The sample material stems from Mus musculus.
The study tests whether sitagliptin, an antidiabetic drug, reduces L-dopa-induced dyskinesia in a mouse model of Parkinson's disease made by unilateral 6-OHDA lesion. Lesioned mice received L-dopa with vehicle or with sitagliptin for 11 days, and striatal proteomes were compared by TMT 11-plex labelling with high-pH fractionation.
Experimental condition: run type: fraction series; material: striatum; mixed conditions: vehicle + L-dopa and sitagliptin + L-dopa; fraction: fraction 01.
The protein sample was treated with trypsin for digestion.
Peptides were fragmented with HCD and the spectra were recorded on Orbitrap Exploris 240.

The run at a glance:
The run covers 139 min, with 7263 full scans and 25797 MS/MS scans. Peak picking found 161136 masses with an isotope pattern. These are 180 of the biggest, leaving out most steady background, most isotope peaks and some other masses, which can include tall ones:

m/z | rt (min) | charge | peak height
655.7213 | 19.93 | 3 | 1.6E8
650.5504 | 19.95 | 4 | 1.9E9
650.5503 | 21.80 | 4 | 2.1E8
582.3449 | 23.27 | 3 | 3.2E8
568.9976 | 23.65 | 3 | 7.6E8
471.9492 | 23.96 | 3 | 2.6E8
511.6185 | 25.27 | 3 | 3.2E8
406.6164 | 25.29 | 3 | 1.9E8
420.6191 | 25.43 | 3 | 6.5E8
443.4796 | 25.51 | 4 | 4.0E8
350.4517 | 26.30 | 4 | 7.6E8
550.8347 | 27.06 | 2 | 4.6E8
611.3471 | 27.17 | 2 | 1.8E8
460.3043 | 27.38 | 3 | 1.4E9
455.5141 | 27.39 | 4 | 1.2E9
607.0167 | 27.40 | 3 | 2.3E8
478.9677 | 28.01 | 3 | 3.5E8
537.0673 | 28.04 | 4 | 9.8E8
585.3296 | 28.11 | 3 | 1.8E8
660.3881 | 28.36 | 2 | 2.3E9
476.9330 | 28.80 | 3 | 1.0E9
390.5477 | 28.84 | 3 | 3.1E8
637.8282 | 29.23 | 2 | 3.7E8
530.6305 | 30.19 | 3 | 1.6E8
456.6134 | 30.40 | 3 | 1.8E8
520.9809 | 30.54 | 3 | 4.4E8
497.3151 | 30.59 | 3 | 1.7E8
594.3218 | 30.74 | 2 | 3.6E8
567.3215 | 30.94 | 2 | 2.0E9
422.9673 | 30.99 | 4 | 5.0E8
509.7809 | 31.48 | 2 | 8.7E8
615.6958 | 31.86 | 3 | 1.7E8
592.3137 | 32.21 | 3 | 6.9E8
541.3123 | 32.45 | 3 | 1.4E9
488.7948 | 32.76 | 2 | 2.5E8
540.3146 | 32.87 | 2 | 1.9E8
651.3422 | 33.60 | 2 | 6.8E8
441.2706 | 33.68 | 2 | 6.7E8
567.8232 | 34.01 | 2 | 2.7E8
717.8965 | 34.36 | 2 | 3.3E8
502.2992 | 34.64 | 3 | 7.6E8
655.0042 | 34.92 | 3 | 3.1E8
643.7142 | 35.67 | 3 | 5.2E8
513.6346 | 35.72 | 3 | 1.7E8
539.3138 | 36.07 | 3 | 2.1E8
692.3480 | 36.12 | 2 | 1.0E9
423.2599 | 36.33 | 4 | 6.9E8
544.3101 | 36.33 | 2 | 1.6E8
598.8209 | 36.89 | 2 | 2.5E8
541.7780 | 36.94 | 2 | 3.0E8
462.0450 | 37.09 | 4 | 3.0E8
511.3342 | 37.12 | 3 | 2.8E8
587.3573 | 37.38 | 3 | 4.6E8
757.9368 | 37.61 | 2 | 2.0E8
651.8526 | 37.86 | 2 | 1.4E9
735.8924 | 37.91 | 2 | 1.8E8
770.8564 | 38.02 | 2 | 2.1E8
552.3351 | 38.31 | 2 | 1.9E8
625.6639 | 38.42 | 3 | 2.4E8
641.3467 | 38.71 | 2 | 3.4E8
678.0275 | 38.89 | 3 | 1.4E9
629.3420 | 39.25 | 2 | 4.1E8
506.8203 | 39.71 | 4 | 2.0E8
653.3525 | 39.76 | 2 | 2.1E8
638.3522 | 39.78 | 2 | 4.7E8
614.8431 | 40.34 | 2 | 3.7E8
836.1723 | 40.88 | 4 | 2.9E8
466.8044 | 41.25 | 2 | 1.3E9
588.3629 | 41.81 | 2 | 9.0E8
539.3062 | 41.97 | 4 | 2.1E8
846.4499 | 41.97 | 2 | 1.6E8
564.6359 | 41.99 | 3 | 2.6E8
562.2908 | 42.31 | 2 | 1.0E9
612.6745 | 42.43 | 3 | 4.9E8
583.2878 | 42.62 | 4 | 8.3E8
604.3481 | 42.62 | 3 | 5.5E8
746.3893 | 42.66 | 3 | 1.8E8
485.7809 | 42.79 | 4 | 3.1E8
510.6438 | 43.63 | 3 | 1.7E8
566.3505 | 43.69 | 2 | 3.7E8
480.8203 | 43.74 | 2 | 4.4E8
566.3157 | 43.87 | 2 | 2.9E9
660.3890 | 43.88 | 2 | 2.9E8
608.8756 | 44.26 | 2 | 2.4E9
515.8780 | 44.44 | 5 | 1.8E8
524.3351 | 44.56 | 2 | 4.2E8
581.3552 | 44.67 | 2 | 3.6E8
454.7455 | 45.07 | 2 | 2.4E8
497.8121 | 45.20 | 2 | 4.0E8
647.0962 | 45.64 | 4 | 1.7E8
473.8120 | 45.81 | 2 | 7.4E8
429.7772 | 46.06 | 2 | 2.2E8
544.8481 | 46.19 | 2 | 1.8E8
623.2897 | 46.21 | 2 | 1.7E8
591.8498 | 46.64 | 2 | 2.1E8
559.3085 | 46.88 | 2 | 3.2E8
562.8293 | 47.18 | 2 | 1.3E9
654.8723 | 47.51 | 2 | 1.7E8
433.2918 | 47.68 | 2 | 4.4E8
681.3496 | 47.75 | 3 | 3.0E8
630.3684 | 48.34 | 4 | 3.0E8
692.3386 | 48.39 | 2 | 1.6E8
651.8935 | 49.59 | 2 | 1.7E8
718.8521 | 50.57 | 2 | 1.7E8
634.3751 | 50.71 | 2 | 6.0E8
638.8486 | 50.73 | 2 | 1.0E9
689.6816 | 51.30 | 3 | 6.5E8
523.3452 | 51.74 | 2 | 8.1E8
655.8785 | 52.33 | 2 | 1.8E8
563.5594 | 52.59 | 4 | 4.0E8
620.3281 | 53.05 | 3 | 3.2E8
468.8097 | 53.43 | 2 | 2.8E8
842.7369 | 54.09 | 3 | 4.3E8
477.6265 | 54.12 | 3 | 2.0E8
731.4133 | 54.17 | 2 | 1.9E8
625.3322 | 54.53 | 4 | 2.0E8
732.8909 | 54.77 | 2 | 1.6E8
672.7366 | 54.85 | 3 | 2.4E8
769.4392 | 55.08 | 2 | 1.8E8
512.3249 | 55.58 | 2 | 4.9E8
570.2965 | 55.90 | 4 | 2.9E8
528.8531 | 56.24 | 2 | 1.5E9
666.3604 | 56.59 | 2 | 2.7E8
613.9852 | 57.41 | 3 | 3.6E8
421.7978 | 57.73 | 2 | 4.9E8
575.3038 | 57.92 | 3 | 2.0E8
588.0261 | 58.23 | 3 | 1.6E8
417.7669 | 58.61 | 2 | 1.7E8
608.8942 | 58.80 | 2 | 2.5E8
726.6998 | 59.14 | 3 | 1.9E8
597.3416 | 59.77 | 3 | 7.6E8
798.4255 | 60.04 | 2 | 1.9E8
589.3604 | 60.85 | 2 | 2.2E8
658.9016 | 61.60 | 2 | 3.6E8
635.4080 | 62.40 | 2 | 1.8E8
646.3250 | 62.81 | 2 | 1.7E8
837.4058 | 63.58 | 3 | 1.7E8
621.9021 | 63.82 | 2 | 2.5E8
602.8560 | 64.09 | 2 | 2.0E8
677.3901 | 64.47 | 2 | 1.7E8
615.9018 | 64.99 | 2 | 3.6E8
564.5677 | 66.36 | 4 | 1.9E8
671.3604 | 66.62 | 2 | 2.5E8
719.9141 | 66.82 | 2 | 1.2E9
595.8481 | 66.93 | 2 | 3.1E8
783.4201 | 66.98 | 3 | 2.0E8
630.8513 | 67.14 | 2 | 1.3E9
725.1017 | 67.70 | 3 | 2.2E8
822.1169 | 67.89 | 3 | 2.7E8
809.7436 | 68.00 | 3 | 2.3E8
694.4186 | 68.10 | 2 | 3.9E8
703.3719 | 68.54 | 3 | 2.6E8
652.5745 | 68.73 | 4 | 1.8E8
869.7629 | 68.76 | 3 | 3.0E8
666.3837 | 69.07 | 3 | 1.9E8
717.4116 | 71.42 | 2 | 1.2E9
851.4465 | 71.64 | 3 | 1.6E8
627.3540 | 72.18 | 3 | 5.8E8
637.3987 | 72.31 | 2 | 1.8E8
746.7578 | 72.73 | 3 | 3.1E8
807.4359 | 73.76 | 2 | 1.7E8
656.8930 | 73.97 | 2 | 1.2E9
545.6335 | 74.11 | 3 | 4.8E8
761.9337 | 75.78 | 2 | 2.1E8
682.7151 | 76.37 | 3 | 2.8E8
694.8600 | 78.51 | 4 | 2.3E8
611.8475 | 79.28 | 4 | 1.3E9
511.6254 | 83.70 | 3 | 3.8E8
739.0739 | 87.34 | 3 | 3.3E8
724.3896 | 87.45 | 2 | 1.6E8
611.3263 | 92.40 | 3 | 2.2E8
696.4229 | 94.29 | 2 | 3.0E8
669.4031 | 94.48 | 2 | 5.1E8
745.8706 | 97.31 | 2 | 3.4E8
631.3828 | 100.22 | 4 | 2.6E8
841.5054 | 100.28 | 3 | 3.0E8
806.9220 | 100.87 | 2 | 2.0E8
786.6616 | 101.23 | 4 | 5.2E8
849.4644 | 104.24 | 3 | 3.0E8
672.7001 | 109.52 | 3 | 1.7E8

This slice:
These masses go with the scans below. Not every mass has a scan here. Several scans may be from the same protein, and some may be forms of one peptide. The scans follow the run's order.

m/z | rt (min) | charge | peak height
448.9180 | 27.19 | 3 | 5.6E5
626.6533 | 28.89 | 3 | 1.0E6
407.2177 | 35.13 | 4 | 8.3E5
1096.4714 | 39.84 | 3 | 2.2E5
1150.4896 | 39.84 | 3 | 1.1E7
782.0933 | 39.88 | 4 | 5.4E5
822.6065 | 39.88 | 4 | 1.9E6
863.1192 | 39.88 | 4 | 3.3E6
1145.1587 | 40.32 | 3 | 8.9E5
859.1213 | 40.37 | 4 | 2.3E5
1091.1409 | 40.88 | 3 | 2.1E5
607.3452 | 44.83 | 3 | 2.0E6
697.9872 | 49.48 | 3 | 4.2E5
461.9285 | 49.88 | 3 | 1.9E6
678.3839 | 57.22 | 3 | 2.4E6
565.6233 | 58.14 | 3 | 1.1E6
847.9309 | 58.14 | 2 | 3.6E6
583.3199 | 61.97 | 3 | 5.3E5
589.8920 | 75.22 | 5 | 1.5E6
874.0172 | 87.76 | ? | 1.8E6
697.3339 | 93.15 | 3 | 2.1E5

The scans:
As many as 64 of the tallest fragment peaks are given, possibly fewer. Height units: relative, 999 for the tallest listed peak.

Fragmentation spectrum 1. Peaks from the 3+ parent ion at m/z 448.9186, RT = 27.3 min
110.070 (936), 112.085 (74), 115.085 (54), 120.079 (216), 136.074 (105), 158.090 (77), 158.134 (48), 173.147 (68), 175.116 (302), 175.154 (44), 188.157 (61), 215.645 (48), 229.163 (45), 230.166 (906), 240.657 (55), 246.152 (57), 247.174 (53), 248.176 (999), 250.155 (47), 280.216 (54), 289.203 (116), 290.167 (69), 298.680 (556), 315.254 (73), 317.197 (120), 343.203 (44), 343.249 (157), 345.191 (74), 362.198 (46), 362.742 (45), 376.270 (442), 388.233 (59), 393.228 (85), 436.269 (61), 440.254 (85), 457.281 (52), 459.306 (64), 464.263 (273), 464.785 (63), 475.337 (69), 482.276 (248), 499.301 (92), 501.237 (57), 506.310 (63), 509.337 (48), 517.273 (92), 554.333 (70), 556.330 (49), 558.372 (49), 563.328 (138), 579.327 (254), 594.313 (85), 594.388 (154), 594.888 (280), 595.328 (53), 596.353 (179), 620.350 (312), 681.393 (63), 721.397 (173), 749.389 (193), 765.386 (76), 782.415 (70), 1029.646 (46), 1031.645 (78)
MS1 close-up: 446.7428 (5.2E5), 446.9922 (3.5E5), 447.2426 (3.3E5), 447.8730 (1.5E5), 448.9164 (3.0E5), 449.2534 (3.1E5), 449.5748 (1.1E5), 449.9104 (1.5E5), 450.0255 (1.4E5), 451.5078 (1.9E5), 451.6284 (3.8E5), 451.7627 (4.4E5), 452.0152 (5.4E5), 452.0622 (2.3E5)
Putative peptide: [TMT6plex]-SFVGEPPRAR (prob. 99%)
What each peak is: 112.085 [R-NH3 immonium], 120.079 [F immonium], 158.090 [y_1-NH3], 175.116 [y_1], 230.166 [tag ion], 246.152 [y_2], 250.155 [y_4²⁺], 289.203 [a_1], 290.167 [y_5-NH3²⁺], 298.680 [y_5²⁺], 317.197 [b_1], 436.269 [a_2], 464.263 [b_2], 482.276 [y_4-NH3], 499.301 [y_4], 563.328 [b_3], 579.327 [y_5-NH3], 596.353 [y_5], 620.350 [b_4], 721.397 [a_5], 749.389 [b_5], 765.386 [y_7-NH3], 782.415 [y_7]

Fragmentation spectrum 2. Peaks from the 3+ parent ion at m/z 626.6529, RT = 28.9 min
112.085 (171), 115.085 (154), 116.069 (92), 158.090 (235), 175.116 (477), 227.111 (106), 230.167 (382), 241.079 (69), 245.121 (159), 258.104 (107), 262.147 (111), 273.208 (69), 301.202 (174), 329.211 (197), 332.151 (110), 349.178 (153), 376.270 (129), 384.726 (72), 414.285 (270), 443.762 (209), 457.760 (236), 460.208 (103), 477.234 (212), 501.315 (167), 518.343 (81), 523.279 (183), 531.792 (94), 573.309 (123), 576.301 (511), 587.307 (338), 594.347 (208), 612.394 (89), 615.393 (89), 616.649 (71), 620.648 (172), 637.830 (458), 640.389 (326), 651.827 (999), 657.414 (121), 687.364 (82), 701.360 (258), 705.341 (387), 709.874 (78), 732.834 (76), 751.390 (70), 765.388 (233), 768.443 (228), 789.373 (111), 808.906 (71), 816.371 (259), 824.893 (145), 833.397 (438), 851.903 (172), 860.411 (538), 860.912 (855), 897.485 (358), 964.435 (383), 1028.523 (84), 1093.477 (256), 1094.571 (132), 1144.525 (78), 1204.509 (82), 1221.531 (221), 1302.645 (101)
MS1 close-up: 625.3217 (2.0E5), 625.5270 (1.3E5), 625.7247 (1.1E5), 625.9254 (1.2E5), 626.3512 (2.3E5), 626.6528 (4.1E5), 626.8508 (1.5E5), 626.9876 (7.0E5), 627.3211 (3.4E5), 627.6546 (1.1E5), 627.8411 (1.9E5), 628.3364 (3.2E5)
Putative peptide: [TMT6plex]-ALSRQEMQEVQSSR (prob. 99%)
What each peak is: 112.085 [R-NH3 immonium], 158.090 [y_1-NH3], 175.116 [y_1], 230.167 [tag ion], 245.121 [y_2-NH3], 258.104 [QE internal], 262.147 [y_2], 273.208 [a_1], 301.202 [b_1], 329.211 [b_4²⁺], 332.151 [y_3-NH3], 349.178 [y_3], 384.726 [b_5-NH3²⁺], 414.285 [b_2], 457.760 [b_6²⁺], 460.208 [y_4-NH3], 477.234 [y_4], 501.315 [b_3], 523.279 [b_7²⁺], 576.301 [y_5], 587.307 [b_8²⁺], 620.648 [parent-H2O³⁺], 640.389 [b_4-NH3], 651.827 [b_9²⁺], 657.414 [b_4], 701.360 [b_10²⁺], 705.341 [y_6], 732.834 [y_12²⁺], 765.388 [b_11²⁺], 768.443 [b_5-NH3], 789.373 [y_13²⁺], 808.906 [b_12²⁺], 816.371 [y_7-NH3], 833.397 [y_7], 897.485 [b_6-NH3], 964.435 [y_8], 1028.523 [b_7-NH3], 1093.477 [y_9], 1204.509 [y_10-NH3], 1221.531 [y_10], 1302.645 [b_9]

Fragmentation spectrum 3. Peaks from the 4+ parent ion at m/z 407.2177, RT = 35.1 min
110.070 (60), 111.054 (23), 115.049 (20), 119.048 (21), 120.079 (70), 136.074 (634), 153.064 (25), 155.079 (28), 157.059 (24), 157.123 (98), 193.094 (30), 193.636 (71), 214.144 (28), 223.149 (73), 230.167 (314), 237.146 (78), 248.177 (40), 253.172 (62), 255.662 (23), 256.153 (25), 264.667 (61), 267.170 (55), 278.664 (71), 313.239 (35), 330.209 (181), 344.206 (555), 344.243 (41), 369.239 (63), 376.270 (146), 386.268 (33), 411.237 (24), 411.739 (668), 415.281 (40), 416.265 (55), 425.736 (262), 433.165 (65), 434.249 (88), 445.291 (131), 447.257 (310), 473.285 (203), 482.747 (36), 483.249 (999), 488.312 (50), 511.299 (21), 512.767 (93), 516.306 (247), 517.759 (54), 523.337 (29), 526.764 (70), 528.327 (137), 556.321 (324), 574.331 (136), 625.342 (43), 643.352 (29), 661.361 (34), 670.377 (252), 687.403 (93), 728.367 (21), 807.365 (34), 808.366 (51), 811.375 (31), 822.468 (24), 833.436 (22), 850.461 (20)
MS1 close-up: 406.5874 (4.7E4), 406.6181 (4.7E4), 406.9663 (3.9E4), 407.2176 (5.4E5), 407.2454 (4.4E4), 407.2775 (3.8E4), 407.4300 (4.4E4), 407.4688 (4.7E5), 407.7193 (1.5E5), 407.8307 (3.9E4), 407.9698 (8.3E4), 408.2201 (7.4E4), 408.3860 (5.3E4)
Putative peptide: [TMT6plex]-RFPGYDSES[Dehydrated]K[TMT6plex] (prob. 90%)
What each peak is: 120.079 [F immonium], 136.074 [Y immonium], 155.079 [PG internal], 193.636 [b_1²⁺], 214.144 [y_2-H2O²⁺], 223.149 [y_2²⁺], 230.167 [tag ion], 267.170 [b_2²⁺], 278.664 [y_3-H2O²⁺], 344.206 [b_4²⁺], 376.270 [y_1], 386.268 [b_1], 425.736 [b_5²⁺], 433.165 [PGYD internal], 445.291 [y_2], 483.249 [b_6²⁺], 516.306 [b_2-NH3], 517.759 [b_7-H2O²⁺], 526.764 [b_7²⁺], 556.321 [y_3-H2O], 574.331 [y_3], 643.352 [y_4-H2O], 661.361 [y_4], 670.377 [b_4-NH3], 687.403 [b_4], 822.468 [a_5], 833.436 [b_5-NH3], 850.461 [b_5]

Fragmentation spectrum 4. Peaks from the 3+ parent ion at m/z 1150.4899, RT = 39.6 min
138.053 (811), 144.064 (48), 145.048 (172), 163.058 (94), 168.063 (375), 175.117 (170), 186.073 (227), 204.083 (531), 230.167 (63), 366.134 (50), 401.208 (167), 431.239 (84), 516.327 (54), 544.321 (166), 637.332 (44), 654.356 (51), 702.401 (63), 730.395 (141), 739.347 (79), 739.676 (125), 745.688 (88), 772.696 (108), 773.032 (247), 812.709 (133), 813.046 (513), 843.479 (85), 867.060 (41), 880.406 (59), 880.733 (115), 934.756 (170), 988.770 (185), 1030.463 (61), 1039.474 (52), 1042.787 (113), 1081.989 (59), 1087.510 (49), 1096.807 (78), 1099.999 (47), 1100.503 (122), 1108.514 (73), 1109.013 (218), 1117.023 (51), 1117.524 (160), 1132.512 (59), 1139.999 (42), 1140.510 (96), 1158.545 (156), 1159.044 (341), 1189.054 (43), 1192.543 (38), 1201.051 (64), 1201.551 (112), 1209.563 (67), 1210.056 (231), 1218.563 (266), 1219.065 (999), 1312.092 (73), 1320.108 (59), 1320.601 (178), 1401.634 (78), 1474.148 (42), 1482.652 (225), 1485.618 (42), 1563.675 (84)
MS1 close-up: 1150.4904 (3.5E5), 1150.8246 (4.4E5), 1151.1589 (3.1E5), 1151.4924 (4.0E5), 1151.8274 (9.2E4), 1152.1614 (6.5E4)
Putative peptide: [TMT6plex]-GGSLWLNC[Carbamidomethyl]STNC[Carbamidomethyl]PRPER plus an N-glycan near 1216 Da; its composition is open (prob. 90%)
What each peak is: 138.053 [HexNAc fragment oxonium], 144.064 [HexNAc fragment oxonium], 168.063 [HexNAc-2H2O oxonium], 175.117 [y_1], 186.073 [HexNAc-H2O oxonium], 204.083 [HexNAc oxonium], 230.167 [tag ion], 366.134 [HexHexNAc oxonium], 401.208 [y_3], 431.239 [b_3], 516.327 [a_4], 544.321 [b_4], 637.332 [y_5-NH3], 654.356 [y_5], 702.401 [a_5], 730.395 [b_5], 812.709 [Y1³⁺], 843.479 [b_6], 880.406 [Y2³⁺], 880.733 [Y2³⁺+i], 1117.023 [Y0²⁺], 1218.563 [Y1²⁺], 1320.108 [Y2²⁺], 1320.601 [Y2²⁺+i]

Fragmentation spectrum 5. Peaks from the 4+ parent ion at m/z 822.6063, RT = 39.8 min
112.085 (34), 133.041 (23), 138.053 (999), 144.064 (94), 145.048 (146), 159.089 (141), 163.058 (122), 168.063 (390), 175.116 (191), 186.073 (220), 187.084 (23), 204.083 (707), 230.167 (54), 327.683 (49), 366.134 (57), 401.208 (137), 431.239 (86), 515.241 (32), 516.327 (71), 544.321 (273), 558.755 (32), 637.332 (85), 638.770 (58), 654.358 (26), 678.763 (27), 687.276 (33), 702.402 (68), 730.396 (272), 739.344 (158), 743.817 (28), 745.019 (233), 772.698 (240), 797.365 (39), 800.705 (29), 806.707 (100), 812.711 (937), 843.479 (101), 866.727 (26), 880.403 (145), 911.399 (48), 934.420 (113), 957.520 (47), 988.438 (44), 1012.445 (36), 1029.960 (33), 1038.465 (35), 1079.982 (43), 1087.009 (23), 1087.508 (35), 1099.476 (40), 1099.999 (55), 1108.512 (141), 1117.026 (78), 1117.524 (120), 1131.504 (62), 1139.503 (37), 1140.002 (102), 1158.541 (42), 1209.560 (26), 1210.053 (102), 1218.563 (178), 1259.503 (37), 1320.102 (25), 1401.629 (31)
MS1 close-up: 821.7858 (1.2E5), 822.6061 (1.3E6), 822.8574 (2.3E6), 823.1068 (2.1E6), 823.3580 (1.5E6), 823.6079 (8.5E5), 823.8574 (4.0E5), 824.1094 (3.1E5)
Putative peptide: [TMT6plex]-GGSLWLNC[Carbamidomethyl]STNC[Carbamidomethyl]PRPER plus an N-glycan near 1054 Da; its composition is open (prob. 90%)
What each peak is: 112.085 [R-NH3 immonium], 133.041 [C(cam) immonium], 138.053 [HexNAc fragment oxonium], 144.064 [HexNAc fragment oxonium], 159.089 [W immonium], 168.063 [HexNAc-2H2O oxonium], 175.116 [y_1], 186.073 [HexNAc-H2O oxonium], 204.083 [HexNAc oxonium], 230.167 [tag ion], 327.683 [y_5²⁺], 366.134 [HexHexNAc oxonium], 401.208 [y_3], 431.239 [b_3], 515.241 [y_8²⁺], 516.327 [a_4], 544.321 [b_4], 558.755 [y_9²⁺], 637.332 [y_5-NH3], 638.770 [y_10²⁺], 654.358 [y_5], 687.276 [y_11-NH3²⁺], 702.402 [a_5], 730.396 [b_5], 743.817 [y_12-NH3²⁺], 745.019 [Y0³⁺], 797.365 [y_6-NH3], 812.711 [Y1³⁺], 843.479 [b_6], 880.403 [Y2³⁺], 911.399 [y_7-NH3], 934.420 [Y3³⁺], 957.520 [b_7], 988.438 [Y4³⁺], 1012.445 [y_8-NH3], 1099.476 [y_9-NH3], 1117.026 [Y0²⁺], 1117.524 [Y0²⁺+i], 1218.563 [Y1²⁺], 1259.503 [y_10-NH3], 1320.102 [Y2²⁺]

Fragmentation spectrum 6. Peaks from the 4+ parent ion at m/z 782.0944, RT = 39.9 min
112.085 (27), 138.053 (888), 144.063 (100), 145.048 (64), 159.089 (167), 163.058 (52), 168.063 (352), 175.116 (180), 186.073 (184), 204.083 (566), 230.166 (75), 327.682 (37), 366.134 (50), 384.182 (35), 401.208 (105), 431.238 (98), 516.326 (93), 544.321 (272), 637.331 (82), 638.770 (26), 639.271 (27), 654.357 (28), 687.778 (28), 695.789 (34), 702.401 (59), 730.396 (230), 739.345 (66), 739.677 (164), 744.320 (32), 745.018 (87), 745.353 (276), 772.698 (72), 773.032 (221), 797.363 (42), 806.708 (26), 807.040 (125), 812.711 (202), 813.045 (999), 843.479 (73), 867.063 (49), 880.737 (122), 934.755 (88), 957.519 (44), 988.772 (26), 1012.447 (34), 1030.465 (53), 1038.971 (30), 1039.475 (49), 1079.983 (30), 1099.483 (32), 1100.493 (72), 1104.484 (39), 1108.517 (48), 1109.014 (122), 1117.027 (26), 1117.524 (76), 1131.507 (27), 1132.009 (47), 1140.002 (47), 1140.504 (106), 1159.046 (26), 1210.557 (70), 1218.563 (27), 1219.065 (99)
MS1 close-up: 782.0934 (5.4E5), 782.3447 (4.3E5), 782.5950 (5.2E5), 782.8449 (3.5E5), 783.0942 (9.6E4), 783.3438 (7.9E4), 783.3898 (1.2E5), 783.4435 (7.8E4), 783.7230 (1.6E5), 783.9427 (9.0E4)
Putative peptide: [TMT6plex]-GGSLWLNC[Carbamidomethyl]STNC[Carbamidomethyl]PRPER plus an N-glycan near 892 Da; its composition is open (prob. 90%)
What each peak is: 112.085 [R-NH3 immonium], 138.053 [HexNAc fragment oxonium], 144.063 [HexNAc fragment oxonium], 159.089 [W immonium], 168.063 [HexNAc-2H2O oxonium], 175.116 [y_1], 186.073 [HexNAc-H2O oxonium], 204.083 [HexNAc oxonium], 230.166 [tag ion], 327.682 [y_5²⁺], 366.134 [HexHexNAc oxonium], 384.182 [y_3-NH3], 401.208 [y_3], 431.238 [b_3], 516.326 [a_4], 544.321 [b_4], 637.331 [y_5-NH3], 638.770 [y_10²⁺], 639.271 [y_10²⁺+i], 654.357 [y_5], 695.789 [y_11²⁺], 702.401 [a_5], 730.396 [b_5], 745.018 [Y0³⁺], 797.363 [y_6-NH3], 812.711 [Y1³⁺], 843.479 [b_6], 957.519 [b_7], 1012.447 [y_8-NH3], 1099.483 [y_9-NH3], 1117.027 [Y0²⁺], 1218.563 [Y1²⁺]

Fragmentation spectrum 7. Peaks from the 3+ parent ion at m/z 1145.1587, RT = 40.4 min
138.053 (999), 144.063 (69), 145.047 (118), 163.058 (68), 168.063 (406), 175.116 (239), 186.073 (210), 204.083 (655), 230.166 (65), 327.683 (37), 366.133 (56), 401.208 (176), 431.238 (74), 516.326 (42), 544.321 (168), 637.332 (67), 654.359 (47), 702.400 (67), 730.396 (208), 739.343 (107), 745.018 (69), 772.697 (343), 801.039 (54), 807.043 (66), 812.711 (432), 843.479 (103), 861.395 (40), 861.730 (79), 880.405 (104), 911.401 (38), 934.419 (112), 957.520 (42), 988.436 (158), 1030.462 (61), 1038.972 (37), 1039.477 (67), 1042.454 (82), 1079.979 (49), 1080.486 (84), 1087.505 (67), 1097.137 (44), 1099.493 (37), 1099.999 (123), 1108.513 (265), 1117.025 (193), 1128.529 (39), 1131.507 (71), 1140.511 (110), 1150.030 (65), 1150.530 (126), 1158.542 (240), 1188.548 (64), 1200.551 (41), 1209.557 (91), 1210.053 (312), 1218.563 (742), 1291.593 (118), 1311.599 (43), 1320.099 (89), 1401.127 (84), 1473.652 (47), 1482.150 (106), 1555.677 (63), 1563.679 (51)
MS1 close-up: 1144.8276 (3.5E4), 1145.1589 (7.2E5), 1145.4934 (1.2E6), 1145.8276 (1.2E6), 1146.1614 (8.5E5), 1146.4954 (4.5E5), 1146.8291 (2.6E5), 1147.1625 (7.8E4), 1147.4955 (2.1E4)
Putative peptide: [TMT6plex]-GGSLWLNC[Carbamidomethyl]STNC[Carbamidomethyl]PRPER carrying about 1200 Da of N-glycan of unsettled composition (prob. 90%)
What each peak is: 138.053 [HexNAc fragment oxonium], 144.063 [HexNAc fragment oxonium], 168.063 [HexNAc-2H2O oxonium], 175.116 [y_1], 186.073 [HexNAc-H2O oxonium], 204.083 [HexNAc oxonium], 230.166 [tag ion], 327.683 [y_5²⁺], 366.133 [HexHexNAc oxonium], 401.208 [y_3], 431.238 [b_3], 516.326 [a_4], 544.321 [b_4], 637.332 [y_5-NH3], 654.359 [y_5], 702.400 [a_5], 730.396 [b_5], 745.018 [Y0³⁺], 812.711 [Y1³⁺], 843.479 [b_6], 861.395 [Y1+Fuc³⁺], 861.730 [Y1+Fuc³⁺+i], 880.405 [Y2³⁺], 911.401 [y_7-NH3], 934.419 [Y3³⁺], 957.520 [b_7], 988.436 [Y4³⁺], 1042.454 [Y5³⁺], 1117.025 [Y0²⁺], 1218.563 [Y1²⁺], 1291.593 [Y1+Fuc²⁺], 1320.099 [Y2²⁺], 1401.127 [Y3²⁺], 1482.150 [Y4²⁺]

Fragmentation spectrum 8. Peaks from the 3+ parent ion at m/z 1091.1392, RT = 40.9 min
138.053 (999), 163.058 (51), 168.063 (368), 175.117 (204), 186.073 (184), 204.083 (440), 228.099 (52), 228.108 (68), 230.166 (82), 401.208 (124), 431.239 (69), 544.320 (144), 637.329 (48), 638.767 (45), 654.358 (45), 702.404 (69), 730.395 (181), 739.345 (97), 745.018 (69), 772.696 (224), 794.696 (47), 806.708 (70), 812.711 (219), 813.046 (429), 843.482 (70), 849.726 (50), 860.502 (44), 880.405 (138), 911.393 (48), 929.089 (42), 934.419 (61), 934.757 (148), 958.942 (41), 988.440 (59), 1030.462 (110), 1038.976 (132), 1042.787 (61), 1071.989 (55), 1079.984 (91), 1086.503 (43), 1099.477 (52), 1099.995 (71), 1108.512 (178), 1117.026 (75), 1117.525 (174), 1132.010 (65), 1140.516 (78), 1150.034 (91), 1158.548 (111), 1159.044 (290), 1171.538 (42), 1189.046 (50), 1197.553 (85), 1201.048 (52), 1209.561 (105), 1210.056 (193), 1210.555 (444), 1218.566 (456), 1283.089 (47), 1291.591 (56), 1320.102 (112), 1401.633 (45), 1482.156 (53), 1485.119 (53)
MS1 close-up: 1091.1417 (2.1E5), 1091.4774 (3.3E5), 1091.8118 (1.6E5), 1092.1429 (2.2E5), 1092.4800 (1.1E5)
Putative peptide: [TMT6plex]-GGSLWLNC[Carbamidomethyl]STNC[Carbamidomethyl]PRPER, glycosylated (about 1038 Da of glycan, composition uncertain) (prob. 90%)
What each peak is: 138.053 [HexNAc fragment oxonium], 168.063 [HexNAc-2H2O oxonium], 175.117 [y_1], 186.073 [HexNAc-H2O oxonium], 204.083 [HexNAc oxonium], 230.166 [tag ion], 401.208 [y_3], 431.239 [b_3], 544.320 [b_4], 637.329 [y_5-NH3], 638.767 [y_10²⁺], 654.358 [y_5], 702.404 [a_5], 730.395 [b_5], 745.018 [Y0³⁺], 812.711 [Y1³⁺], 813.046 [Y1³⁺+i], 843.482 [b_6], 880.405 [Y2³⁺], 929.089 [Y2+Fuc³⁺], 934.419 [Y3³⁺], 934.757 [Y3³⁺+i], 988.440 [Y4³⁺], 1099.477 [y_9-NH3], 1117.026 [Y0²⁺], 1117.525 [Y0²⁺+i], 1218.566 [Y1²⁺], 1291.591 [Y1+Fuc²⁺], 1320.102 [Y2²⁺], 1482.156 [Y4²⁺]

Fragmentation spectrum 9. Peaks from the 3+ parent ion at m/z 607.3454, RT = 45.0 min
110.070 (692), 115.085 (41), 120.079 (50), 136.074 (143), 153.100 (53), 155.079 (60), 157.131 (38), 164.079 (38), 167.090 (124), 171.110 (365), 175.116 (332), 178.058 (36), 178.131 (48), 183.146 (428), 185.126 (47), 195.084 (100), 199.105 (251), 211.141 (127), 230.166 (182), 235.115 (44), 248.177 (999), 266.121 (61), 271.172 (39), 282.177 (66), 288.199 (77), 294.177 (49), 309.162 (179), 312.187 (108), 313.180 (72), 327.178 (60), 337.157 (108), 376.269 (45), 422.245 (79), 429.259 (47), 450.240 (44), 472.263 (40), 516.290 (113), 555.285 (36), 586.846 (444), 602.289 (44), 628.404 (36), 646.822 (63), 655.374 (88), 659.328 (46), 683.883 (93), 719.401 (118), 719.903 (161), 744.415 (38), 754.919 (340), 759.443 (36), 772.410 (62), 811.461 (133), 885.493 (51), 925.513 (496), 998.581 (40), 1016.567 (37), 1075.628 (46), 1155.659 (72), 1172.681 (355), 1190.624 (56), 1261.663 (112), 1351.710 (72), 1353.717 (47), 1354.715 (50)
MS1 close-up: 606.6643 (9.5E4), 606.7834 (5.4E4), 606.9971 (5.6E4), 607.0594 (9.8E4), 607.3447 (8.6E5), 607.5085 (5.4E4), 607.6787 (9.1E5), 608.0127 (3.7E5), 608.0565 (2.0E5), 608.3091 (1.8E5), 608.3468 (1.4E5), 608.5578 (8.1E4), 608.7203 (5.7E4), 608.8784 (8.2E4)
Putative peptide: no peptide assigned

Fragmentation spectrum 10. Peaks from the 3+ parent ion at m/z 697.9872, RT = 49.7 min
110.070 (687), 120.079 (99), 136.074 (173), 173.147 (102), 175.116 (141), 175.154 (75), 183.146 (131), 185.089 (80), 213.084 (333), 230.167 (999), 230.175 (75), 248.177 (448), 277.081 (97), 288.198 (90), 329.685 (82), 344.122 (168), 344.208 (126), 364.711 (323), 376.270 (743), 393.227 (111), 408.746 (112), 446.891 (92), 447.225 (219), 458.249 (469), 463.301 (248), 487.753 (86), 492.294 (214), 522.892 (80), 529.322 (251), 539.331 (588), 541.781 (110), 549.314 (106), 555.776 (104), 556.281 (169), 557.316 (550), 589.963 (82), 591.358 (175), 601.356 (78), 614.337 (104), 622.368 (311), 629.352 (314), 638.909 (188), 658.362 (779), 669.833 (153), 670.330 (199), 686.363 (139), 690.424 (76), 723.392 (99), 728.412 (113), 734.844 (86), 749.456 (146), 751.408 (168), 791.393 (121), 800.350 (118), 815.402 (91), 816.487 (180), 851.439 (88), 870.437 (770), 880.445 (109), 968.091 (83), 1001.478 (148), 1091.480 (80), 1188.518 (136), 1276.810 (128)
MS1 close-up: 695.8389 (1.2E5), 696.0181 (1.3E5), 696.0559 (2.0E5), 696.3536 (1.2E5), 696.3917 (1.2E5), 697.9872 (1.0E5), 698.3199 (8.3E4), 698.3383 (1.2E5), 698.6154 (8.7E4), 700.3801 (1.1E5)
Putative peptide: [TMT6plex]-NNVTPDMM[Oxidation]EEM[Oxidation]YK[TMT6plex] (prob. 99%)
What each peak is: 136.074 [Y immonium], 230.167 [tag ion], 344.122 [PDM internal], 344.208 [b_1], 376.270 [y_1], 458.249 [b_2], 529.322 [a_3], 539.331 [y_2], 557.316 [b_3], 622.368 [y_3-CH4SO], 658.362 [b_4], 686.363 [y_3], 751.408 [y_4-CH4SO], 815.402 [y_4], 870.437 [b_6], 880.445 [y_5-CH4SO], 1001.478 [b_7], 1091.480 [y_6]

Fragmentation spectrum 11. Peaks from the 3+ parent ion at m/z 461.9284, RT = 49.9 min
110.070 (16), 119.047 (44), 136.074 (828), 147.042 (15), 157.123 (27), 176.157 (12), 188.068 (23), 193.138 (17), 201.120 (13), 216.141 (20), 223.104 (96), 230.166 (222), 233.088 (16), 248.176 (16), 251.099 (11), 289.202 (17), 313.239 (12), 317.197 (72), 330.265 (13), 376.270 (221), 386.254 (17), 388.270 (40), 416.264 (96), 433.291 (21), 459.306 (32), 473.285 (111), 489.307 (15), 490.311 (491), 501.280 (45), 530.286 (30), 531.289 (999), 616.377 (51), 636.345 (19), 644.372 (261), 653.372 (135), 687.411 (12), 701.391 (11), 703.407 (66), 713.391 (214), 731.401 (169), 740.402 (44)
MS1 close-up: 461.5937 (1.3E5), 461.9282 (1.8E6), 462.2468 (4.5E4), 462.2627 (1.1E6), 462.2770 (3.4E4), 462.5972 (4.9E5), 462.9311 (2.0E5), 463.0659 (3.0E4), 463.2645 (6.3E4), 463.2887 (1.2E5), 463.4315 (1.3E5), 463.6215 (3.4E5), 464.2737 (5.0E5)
Putative peptide: [TMT6plex]-SVDLSYNK[TMT6plex] (prob. 99%)
What each peak is: 136.074 [Y immonium], 201.120 [LS internal], 223.104 [SY-CO internal], 230.166 [tag ion], 233.088 [SY-H2O internal], 251.099 [SY internal], 289.202 [a_1], 317.197 [b_1], 376.270 [y_1], 388.270 [a_2], 416.264 [b_2], 473.285 [y_2-NH3], 490.311 [y_2], 531.289 [b_3], 616.377 [a_4], 636.345 [y_3-NH3], 644.372 [b_4], 653.372 [y_3], 703.407 [a_5], 713.391 [b_5-H2O], 731.401 [b_5], 740.402 [y_4]

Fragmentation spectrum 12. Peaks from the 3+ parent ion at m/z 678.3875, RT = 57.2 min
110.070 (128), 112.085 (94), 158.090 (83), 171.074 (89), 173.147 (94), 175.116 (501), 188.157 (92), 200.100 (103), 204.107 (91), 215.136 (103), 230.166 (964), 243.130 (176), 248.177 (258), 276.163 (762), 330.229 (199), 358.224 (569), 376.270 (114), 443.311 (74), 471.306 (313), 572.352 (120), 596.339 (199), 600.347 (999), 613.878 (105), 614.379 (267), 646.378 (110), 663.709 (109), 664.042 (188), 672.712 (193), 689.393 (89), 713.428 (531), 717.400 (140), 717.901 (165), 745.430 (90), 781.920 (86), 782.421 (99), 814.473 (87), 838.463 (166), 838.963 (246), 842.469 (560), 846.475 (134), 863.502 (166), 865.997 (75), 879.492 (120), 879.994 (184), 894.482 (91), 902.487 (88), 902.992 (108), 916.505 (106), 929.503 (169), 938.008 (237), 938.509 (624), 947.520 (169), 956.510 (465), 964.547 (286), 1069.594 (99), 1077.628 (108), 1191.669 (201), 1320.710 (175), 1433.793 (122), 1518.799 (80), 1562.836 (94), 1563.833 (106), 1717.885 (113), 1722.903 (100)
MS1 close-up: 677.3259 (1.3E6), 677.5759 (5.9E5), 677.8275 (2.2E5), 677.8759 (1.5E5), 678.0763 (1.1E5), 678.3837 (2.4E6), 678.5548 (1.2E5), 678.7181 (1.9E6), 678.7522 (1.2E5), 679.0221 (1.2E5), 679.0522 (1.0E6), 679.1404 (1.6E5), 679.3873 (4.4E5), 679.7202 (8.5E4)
Putative peptide: [TMT6plex]-QLELENLTTK[TMT6plex]ETR (prob. 90%)
What each peak is: 112.085 [R-NH3 immonium], 158.090 [y_1-NH3], 175.116 [y_1], 215.136 [LT internal], 230.166 [tag ion], 243.130 [LE internal], 276.163 [y_2], 330.229 [a_1], 358.224 [b_1], 443.311 [a_2], 471.306 [b_2], 572.352 [a_3], 596.339 [y_8²⁺], 600.347 [b_3], 672.712 [parent-NH3³⁺], 689.393 [TTK[TMT6plex]E internal], 713.428 [b_4], 717.400 [y_10²⁺], 717.901 [y_10²⁺+i], 745.430 [y_4-NH3], 781.920 [y_11²⁺], 782.421 [y_11²⁺+i], 814.473 [a_5], 838.463 [y_12²⁺], 838.963 [y_12²⁺+i], 842.469 [b_5], 846.475 [y_5-NH3], 863.502 [y_5], 879.492 [b_11²⁺], 879.994 [b_11²⁺+i], 947.520 [y_6-NH3], 956.510 [b_6], 964.547 [y_6], 1069.594 [b_7], 1077.628 [y_7], 1191.669 [y_8], 1320.710 [y_9], 1433.793 [y_10], 1562.836 [y_11], 1563.833 [y_11+i]

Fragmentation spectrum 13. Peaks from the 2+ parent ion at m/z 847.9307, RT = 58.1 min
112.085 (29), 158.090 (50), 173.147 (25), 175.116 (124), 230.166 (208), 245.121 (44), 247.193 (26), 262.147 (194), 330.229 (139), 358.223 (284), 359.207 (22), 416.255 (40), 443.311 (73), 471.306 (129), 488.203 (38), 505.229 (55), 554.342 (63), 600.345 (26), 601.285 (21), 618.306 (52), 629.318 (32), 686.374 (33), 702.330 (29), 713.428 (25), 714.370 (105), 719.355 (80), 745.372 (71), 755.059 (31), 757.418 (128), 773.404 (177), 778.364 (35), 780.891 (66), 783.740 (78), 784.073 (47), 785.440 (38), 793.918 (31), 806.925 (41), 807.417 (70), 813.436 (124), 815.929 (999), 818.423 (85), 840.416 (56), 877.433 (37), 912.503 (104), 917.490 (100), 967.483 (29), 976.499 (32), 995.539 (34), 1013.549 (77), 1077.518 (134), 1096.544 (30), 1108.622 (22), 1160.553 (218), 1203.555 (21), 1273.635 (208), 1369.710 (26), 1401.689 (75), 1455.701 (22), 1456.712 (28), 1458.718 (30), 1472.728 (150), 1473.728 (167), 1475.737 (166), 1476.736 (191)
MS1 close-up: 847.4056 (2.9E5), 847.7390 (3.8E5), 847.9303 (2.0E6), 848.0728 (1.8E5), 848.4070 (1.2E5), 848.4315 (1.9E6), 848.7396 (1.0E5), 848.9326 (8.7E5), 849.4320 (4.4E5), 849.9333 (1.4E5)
Putative peptide: [TMT6plex]-QLM[Oxidation]C[Carbamidomethyl]VVTLGGESR (prob. 99%)
What each peak is: 112.085 [R-NH3 immonium], 158.090 [y_1-NH3], 175.116 [y_1], 230.166 [tag ion], 245.121 [y_2-NH3], 262.147 [y_2], 330.229 [a_1], 358.223 [b_1], 443.311 [a_2], 471.306 [b_2], 488.203 [y_5-NH3], 505.229 [y_5], 554.342 [b_3-CH4SO], 601.285 [y_6-NH3], 618.306 [y_6], 702.330 [y_7-NH3], 714.370 [b_4-CH4SO], 719.355 [y_7], 778.364 [b_4], 813.436 [b_5-CH4SO], 815.929 [parent-CH4SO²⁺], 818.423 [y_8], 877.433 [b_5], 912.503 [b_6-CH4SO], 917.490 [y_9], 976.499 [b_6], 1013.549 [b_7-CH4SO], 1077.518 [y_10], 1160.553 [y_11-CH4SO], 1273.635 [y_12-CH4SO], 1369.710 [b_11-CH4SO]

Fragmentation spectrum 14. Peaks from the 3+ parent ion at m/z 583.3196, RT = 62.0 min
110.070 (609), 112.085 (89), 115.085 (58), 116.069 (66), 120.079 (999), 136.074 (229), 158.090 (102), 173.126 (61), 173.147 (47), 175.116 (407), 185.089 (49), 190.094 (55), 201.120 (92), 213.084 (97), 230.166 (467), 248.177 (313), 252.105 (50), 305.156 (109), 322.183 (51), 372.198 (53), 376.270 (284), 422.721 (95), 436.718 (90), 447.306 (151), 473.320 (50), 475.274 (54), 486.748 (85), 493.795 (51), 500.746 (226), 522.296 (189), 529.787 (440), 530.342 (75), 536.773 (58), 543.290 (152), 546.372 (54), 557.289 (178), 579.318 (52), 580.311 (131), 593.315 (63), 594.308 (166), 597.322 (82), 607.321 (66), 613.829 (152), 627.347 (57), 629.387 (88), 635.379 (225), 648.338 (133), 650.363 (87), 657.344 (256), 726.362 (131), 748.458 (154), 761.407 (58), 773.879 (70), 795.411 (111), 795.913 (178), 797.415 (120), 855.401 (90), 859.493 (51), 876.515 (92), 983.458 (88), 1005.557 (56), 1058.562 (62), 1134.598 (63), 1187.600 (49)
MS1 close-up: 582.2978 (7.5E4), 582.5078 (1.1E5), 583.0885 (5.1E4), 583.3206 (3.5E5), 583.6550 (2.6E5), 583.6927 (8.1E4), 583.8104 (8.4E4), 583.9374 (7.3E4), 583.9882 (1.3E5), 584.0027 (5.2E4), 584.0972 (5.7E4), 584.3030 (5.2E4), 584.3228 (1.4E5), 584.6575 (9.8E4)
Putative peptide: [TMT6plex]-NNREEQIISLFR (prob. 99%)
What each peak is: 112.085 [R-NH3 immonium], 120.079 [F immonium], 158.090 [y_1-NH3], 173.126 [IS-CO internal], 175.116 [y_1], 201.120 [IS internal], 230.166 [tag ion], 305.156 [y_2-NH3], 322.183 [y_2], 372.198 [b_4²⁺], 436.718 [b_5²⁺], 500.746 [b_6²⁺], 522.296 [y_4], 557.289 [b_7²⁺], 597.322 [b_3-NH3], 613.829 [b_8²⁺], 635.379 [y_5], 648.338 [b_9-H2O²⁺], 657.344 [b_9²⁺], 726.362 [b_4-NH3], 748.458 [y_6], 855.401 [b_5-NH3], 859.493 [y_7-NH3], 876.515 [y_7], 983.458 [b_6-NH3], 1005.557 [y_8], 1134.598 [y_9]

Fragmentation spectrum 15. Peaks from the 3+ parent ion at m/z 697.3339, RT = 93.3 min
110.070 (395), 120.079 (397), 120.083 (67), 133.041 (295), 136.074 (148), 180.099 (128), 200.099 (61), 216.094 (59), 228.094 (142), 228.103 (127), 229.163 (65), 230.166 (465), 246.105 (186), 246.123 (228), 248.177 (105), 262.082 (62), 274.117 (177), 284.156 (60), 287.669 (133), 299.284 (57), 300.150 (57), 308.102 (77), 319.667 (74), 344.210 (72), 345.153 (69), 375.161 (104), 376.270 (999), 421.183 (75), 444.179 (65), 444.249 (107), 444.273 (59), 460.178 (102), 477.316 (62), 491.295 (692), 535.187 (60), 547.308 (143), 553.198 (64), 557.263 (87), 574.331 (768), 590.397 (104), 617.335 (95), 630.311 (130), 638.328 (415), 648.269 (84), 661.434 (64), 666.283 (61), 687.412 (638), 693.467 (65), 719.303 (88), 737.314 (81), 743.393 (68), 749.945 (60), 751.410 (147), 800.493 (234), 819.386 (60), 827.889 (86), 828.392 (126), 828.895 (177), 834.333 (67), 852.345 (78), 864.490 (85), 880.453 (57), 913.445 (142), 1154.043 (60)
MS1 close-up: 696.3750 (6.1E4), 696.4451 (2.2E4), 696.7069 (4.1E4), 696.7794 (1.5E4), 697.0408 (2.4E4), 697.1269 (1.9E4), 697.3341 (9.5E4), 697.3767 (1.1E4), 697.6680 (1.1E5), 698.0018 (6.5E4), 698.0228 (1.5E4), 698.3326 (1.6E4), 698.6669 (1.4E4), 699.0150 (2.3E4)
Putative peptide: SGTFC[Carbamidomethyl]LADTC[Carbamidomethyl]LLLM[Oxidation]DK[TMT6plex] (prob. 99%)
What each peak is: 120.079 [F immonium], 133.041 [C(cam) immonium], 228.094 [b_3-H2O], 230.166 [tag ion], 246.105 [b_3], 287.669 [y_3-CH4SO²⁺], 300.150 [LAD internal], 319.667 [y_3²⁺], 345.153 [C[Carbamidomethyl]LA internal], 375.161 [b_4-H2O], 376.270 [y_1], 421.183 [FC[Carbamidomethyl]L internal], 460.178 [C[Carbamidomethyl]LAD internal], 491.295 [y_2], 535.187 [b_5-H2O], 553.198 [b_5], 574.331 [y_3-CH4SO], 638.328 [y_3], 648.269 [b_6-H2O], 666.283 [b_6], 687.412 [y_4-CH4SO], 719.303 [b_7-H2O], 737.314 [b_7], 751.410 [y_4], 800.493 [y_5-CH4SO], 834.333 [b_8-H2O], 852.345 [b_8], 864.490 [y_5]

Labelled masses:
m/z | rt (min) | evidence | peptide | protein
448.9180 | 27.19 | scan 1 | [TMT6plex]-SFVGEPPRAR | Icam5
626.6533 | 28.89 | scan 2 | [TMT6plex]-ALSRQEMQEVQSSR | Hnrnpa2b1
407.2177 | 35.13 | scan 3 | [TMT6plex]-RFPGYDSES[Dehydrated]K[TMT6plex] | Rpl5
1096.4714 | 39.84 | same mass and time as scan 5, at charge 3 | [TMT6plex]-GGSLWLNC[Carbamidomethyl]STNC[Carbamidomethyl]PRPER with an N-glycan of about 1054 Da, composition not settled | Icam5
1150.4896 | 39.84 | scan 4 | [TMT6plex]-GGSLWLNC[Carbamidomethyl]STNC[Carbamidomethyl]PRPER carrying about 1216 Da of N-glycan of unsettled composition | Icam5
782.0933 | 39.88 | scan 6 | [TMT6plex]-GGSLWLNC[Carbamidomethyl]STNC[Carbamidomethyl]PRPER plus an N-glycan near 892 Da; its composition is open | Icam5
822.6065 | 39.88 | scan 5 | [TMT6plex]-GGSLWLNC[Carbamidomethyl]STNC[Carbamidomethyl]PRPER with an N-glycan of about 1054 Da, composition not settled | Icam5
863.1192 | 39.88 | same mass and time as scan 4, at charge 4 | [TMT6plex]-GGSLWLNC[Carbamidomethyl]STNC[Carbamidomethyl]PRPER carrying about 1216 Da of N-glycan of unsettled composition | Icam5
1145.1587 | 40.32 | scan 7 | [TMT6plex]-GGSLWLNC[Carbamidomethyl]STNC[Carbamidomethyl]PRPER, glycosylated (about 1200 Da of glycan, composition uncertain) | Icam5
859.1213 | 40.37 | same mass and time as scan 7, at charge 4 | [TMT6plex]-GGSLWLNC[Carbamidomethyl]STNC[Carbamidomethyl]PRPER, glycosylated (about 1200 Da of glycan, composition uncertain) | Icam5
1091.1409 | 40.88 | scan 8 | [TMT6plex]-GGSLWLNC[Carbamidomethyl]STNC[Carbamidomethyl]PRPER with an N-glycan of about 1038 Da, composition not settled | Icam5
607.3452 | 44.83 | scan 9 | no label | -
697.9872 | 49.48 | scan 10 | [TMT6plex]-NNVTPDMM[Oxidation]EEM[Oxidation]YK[TMT6plex] | Rpl5
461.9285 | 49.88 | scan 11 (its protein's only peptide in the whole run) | [TMT6plex]-SVDLSYNK[TMT6plex] | Lrrtm1 (rests on one peptide)
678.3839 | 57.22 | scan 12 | [TMT6plex]-QLELENLTTK[TMT6plex]ETR | Ptpn1
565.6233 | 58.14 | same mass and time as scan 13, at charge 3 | [TMT6plex]-QLM[Oxidation]C[Carbamidomethyl]VVTLGGESR | Icam5
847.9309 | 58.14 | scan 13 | [TMT6plex]-QLM[Oxidation]C[Carbamidomethyl]VVTLGGESR | Icam5
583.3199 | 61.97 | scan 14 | [TMT6plex]-NNREEQIISLFR | Lactb2
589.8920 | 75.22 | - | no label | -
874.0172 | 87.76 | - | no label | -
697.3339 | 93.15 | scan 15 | SGTFC[Carbamidomethyl]LADTC[Carbamidomethyl]LLLM[Oxidation]DK[TMT6plex] | Ptpn1

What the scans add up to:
- Scans 1, 4, 5, 6, 7, 8 and 13: 3 peptides of Intercellular adhesion molecule 5 (Icam5, Q60625). These scans cover residues 48-64, 168-177 and 299-311 of its 917 residues.
- Scans 3 and 10: 2 peptides of Large ribosomal subunit protein uL18 (Rpl5, P47962). These scans cover residues 179-188 and 229-241 of its 297 residues.
- Scans 12 and 15: 2 peptides of Tyrosine-protein phosphatase non-receptor type 1 (Ptpn1, P35821). These scans cover residues 157-169 and 222-237 of its 432 residues.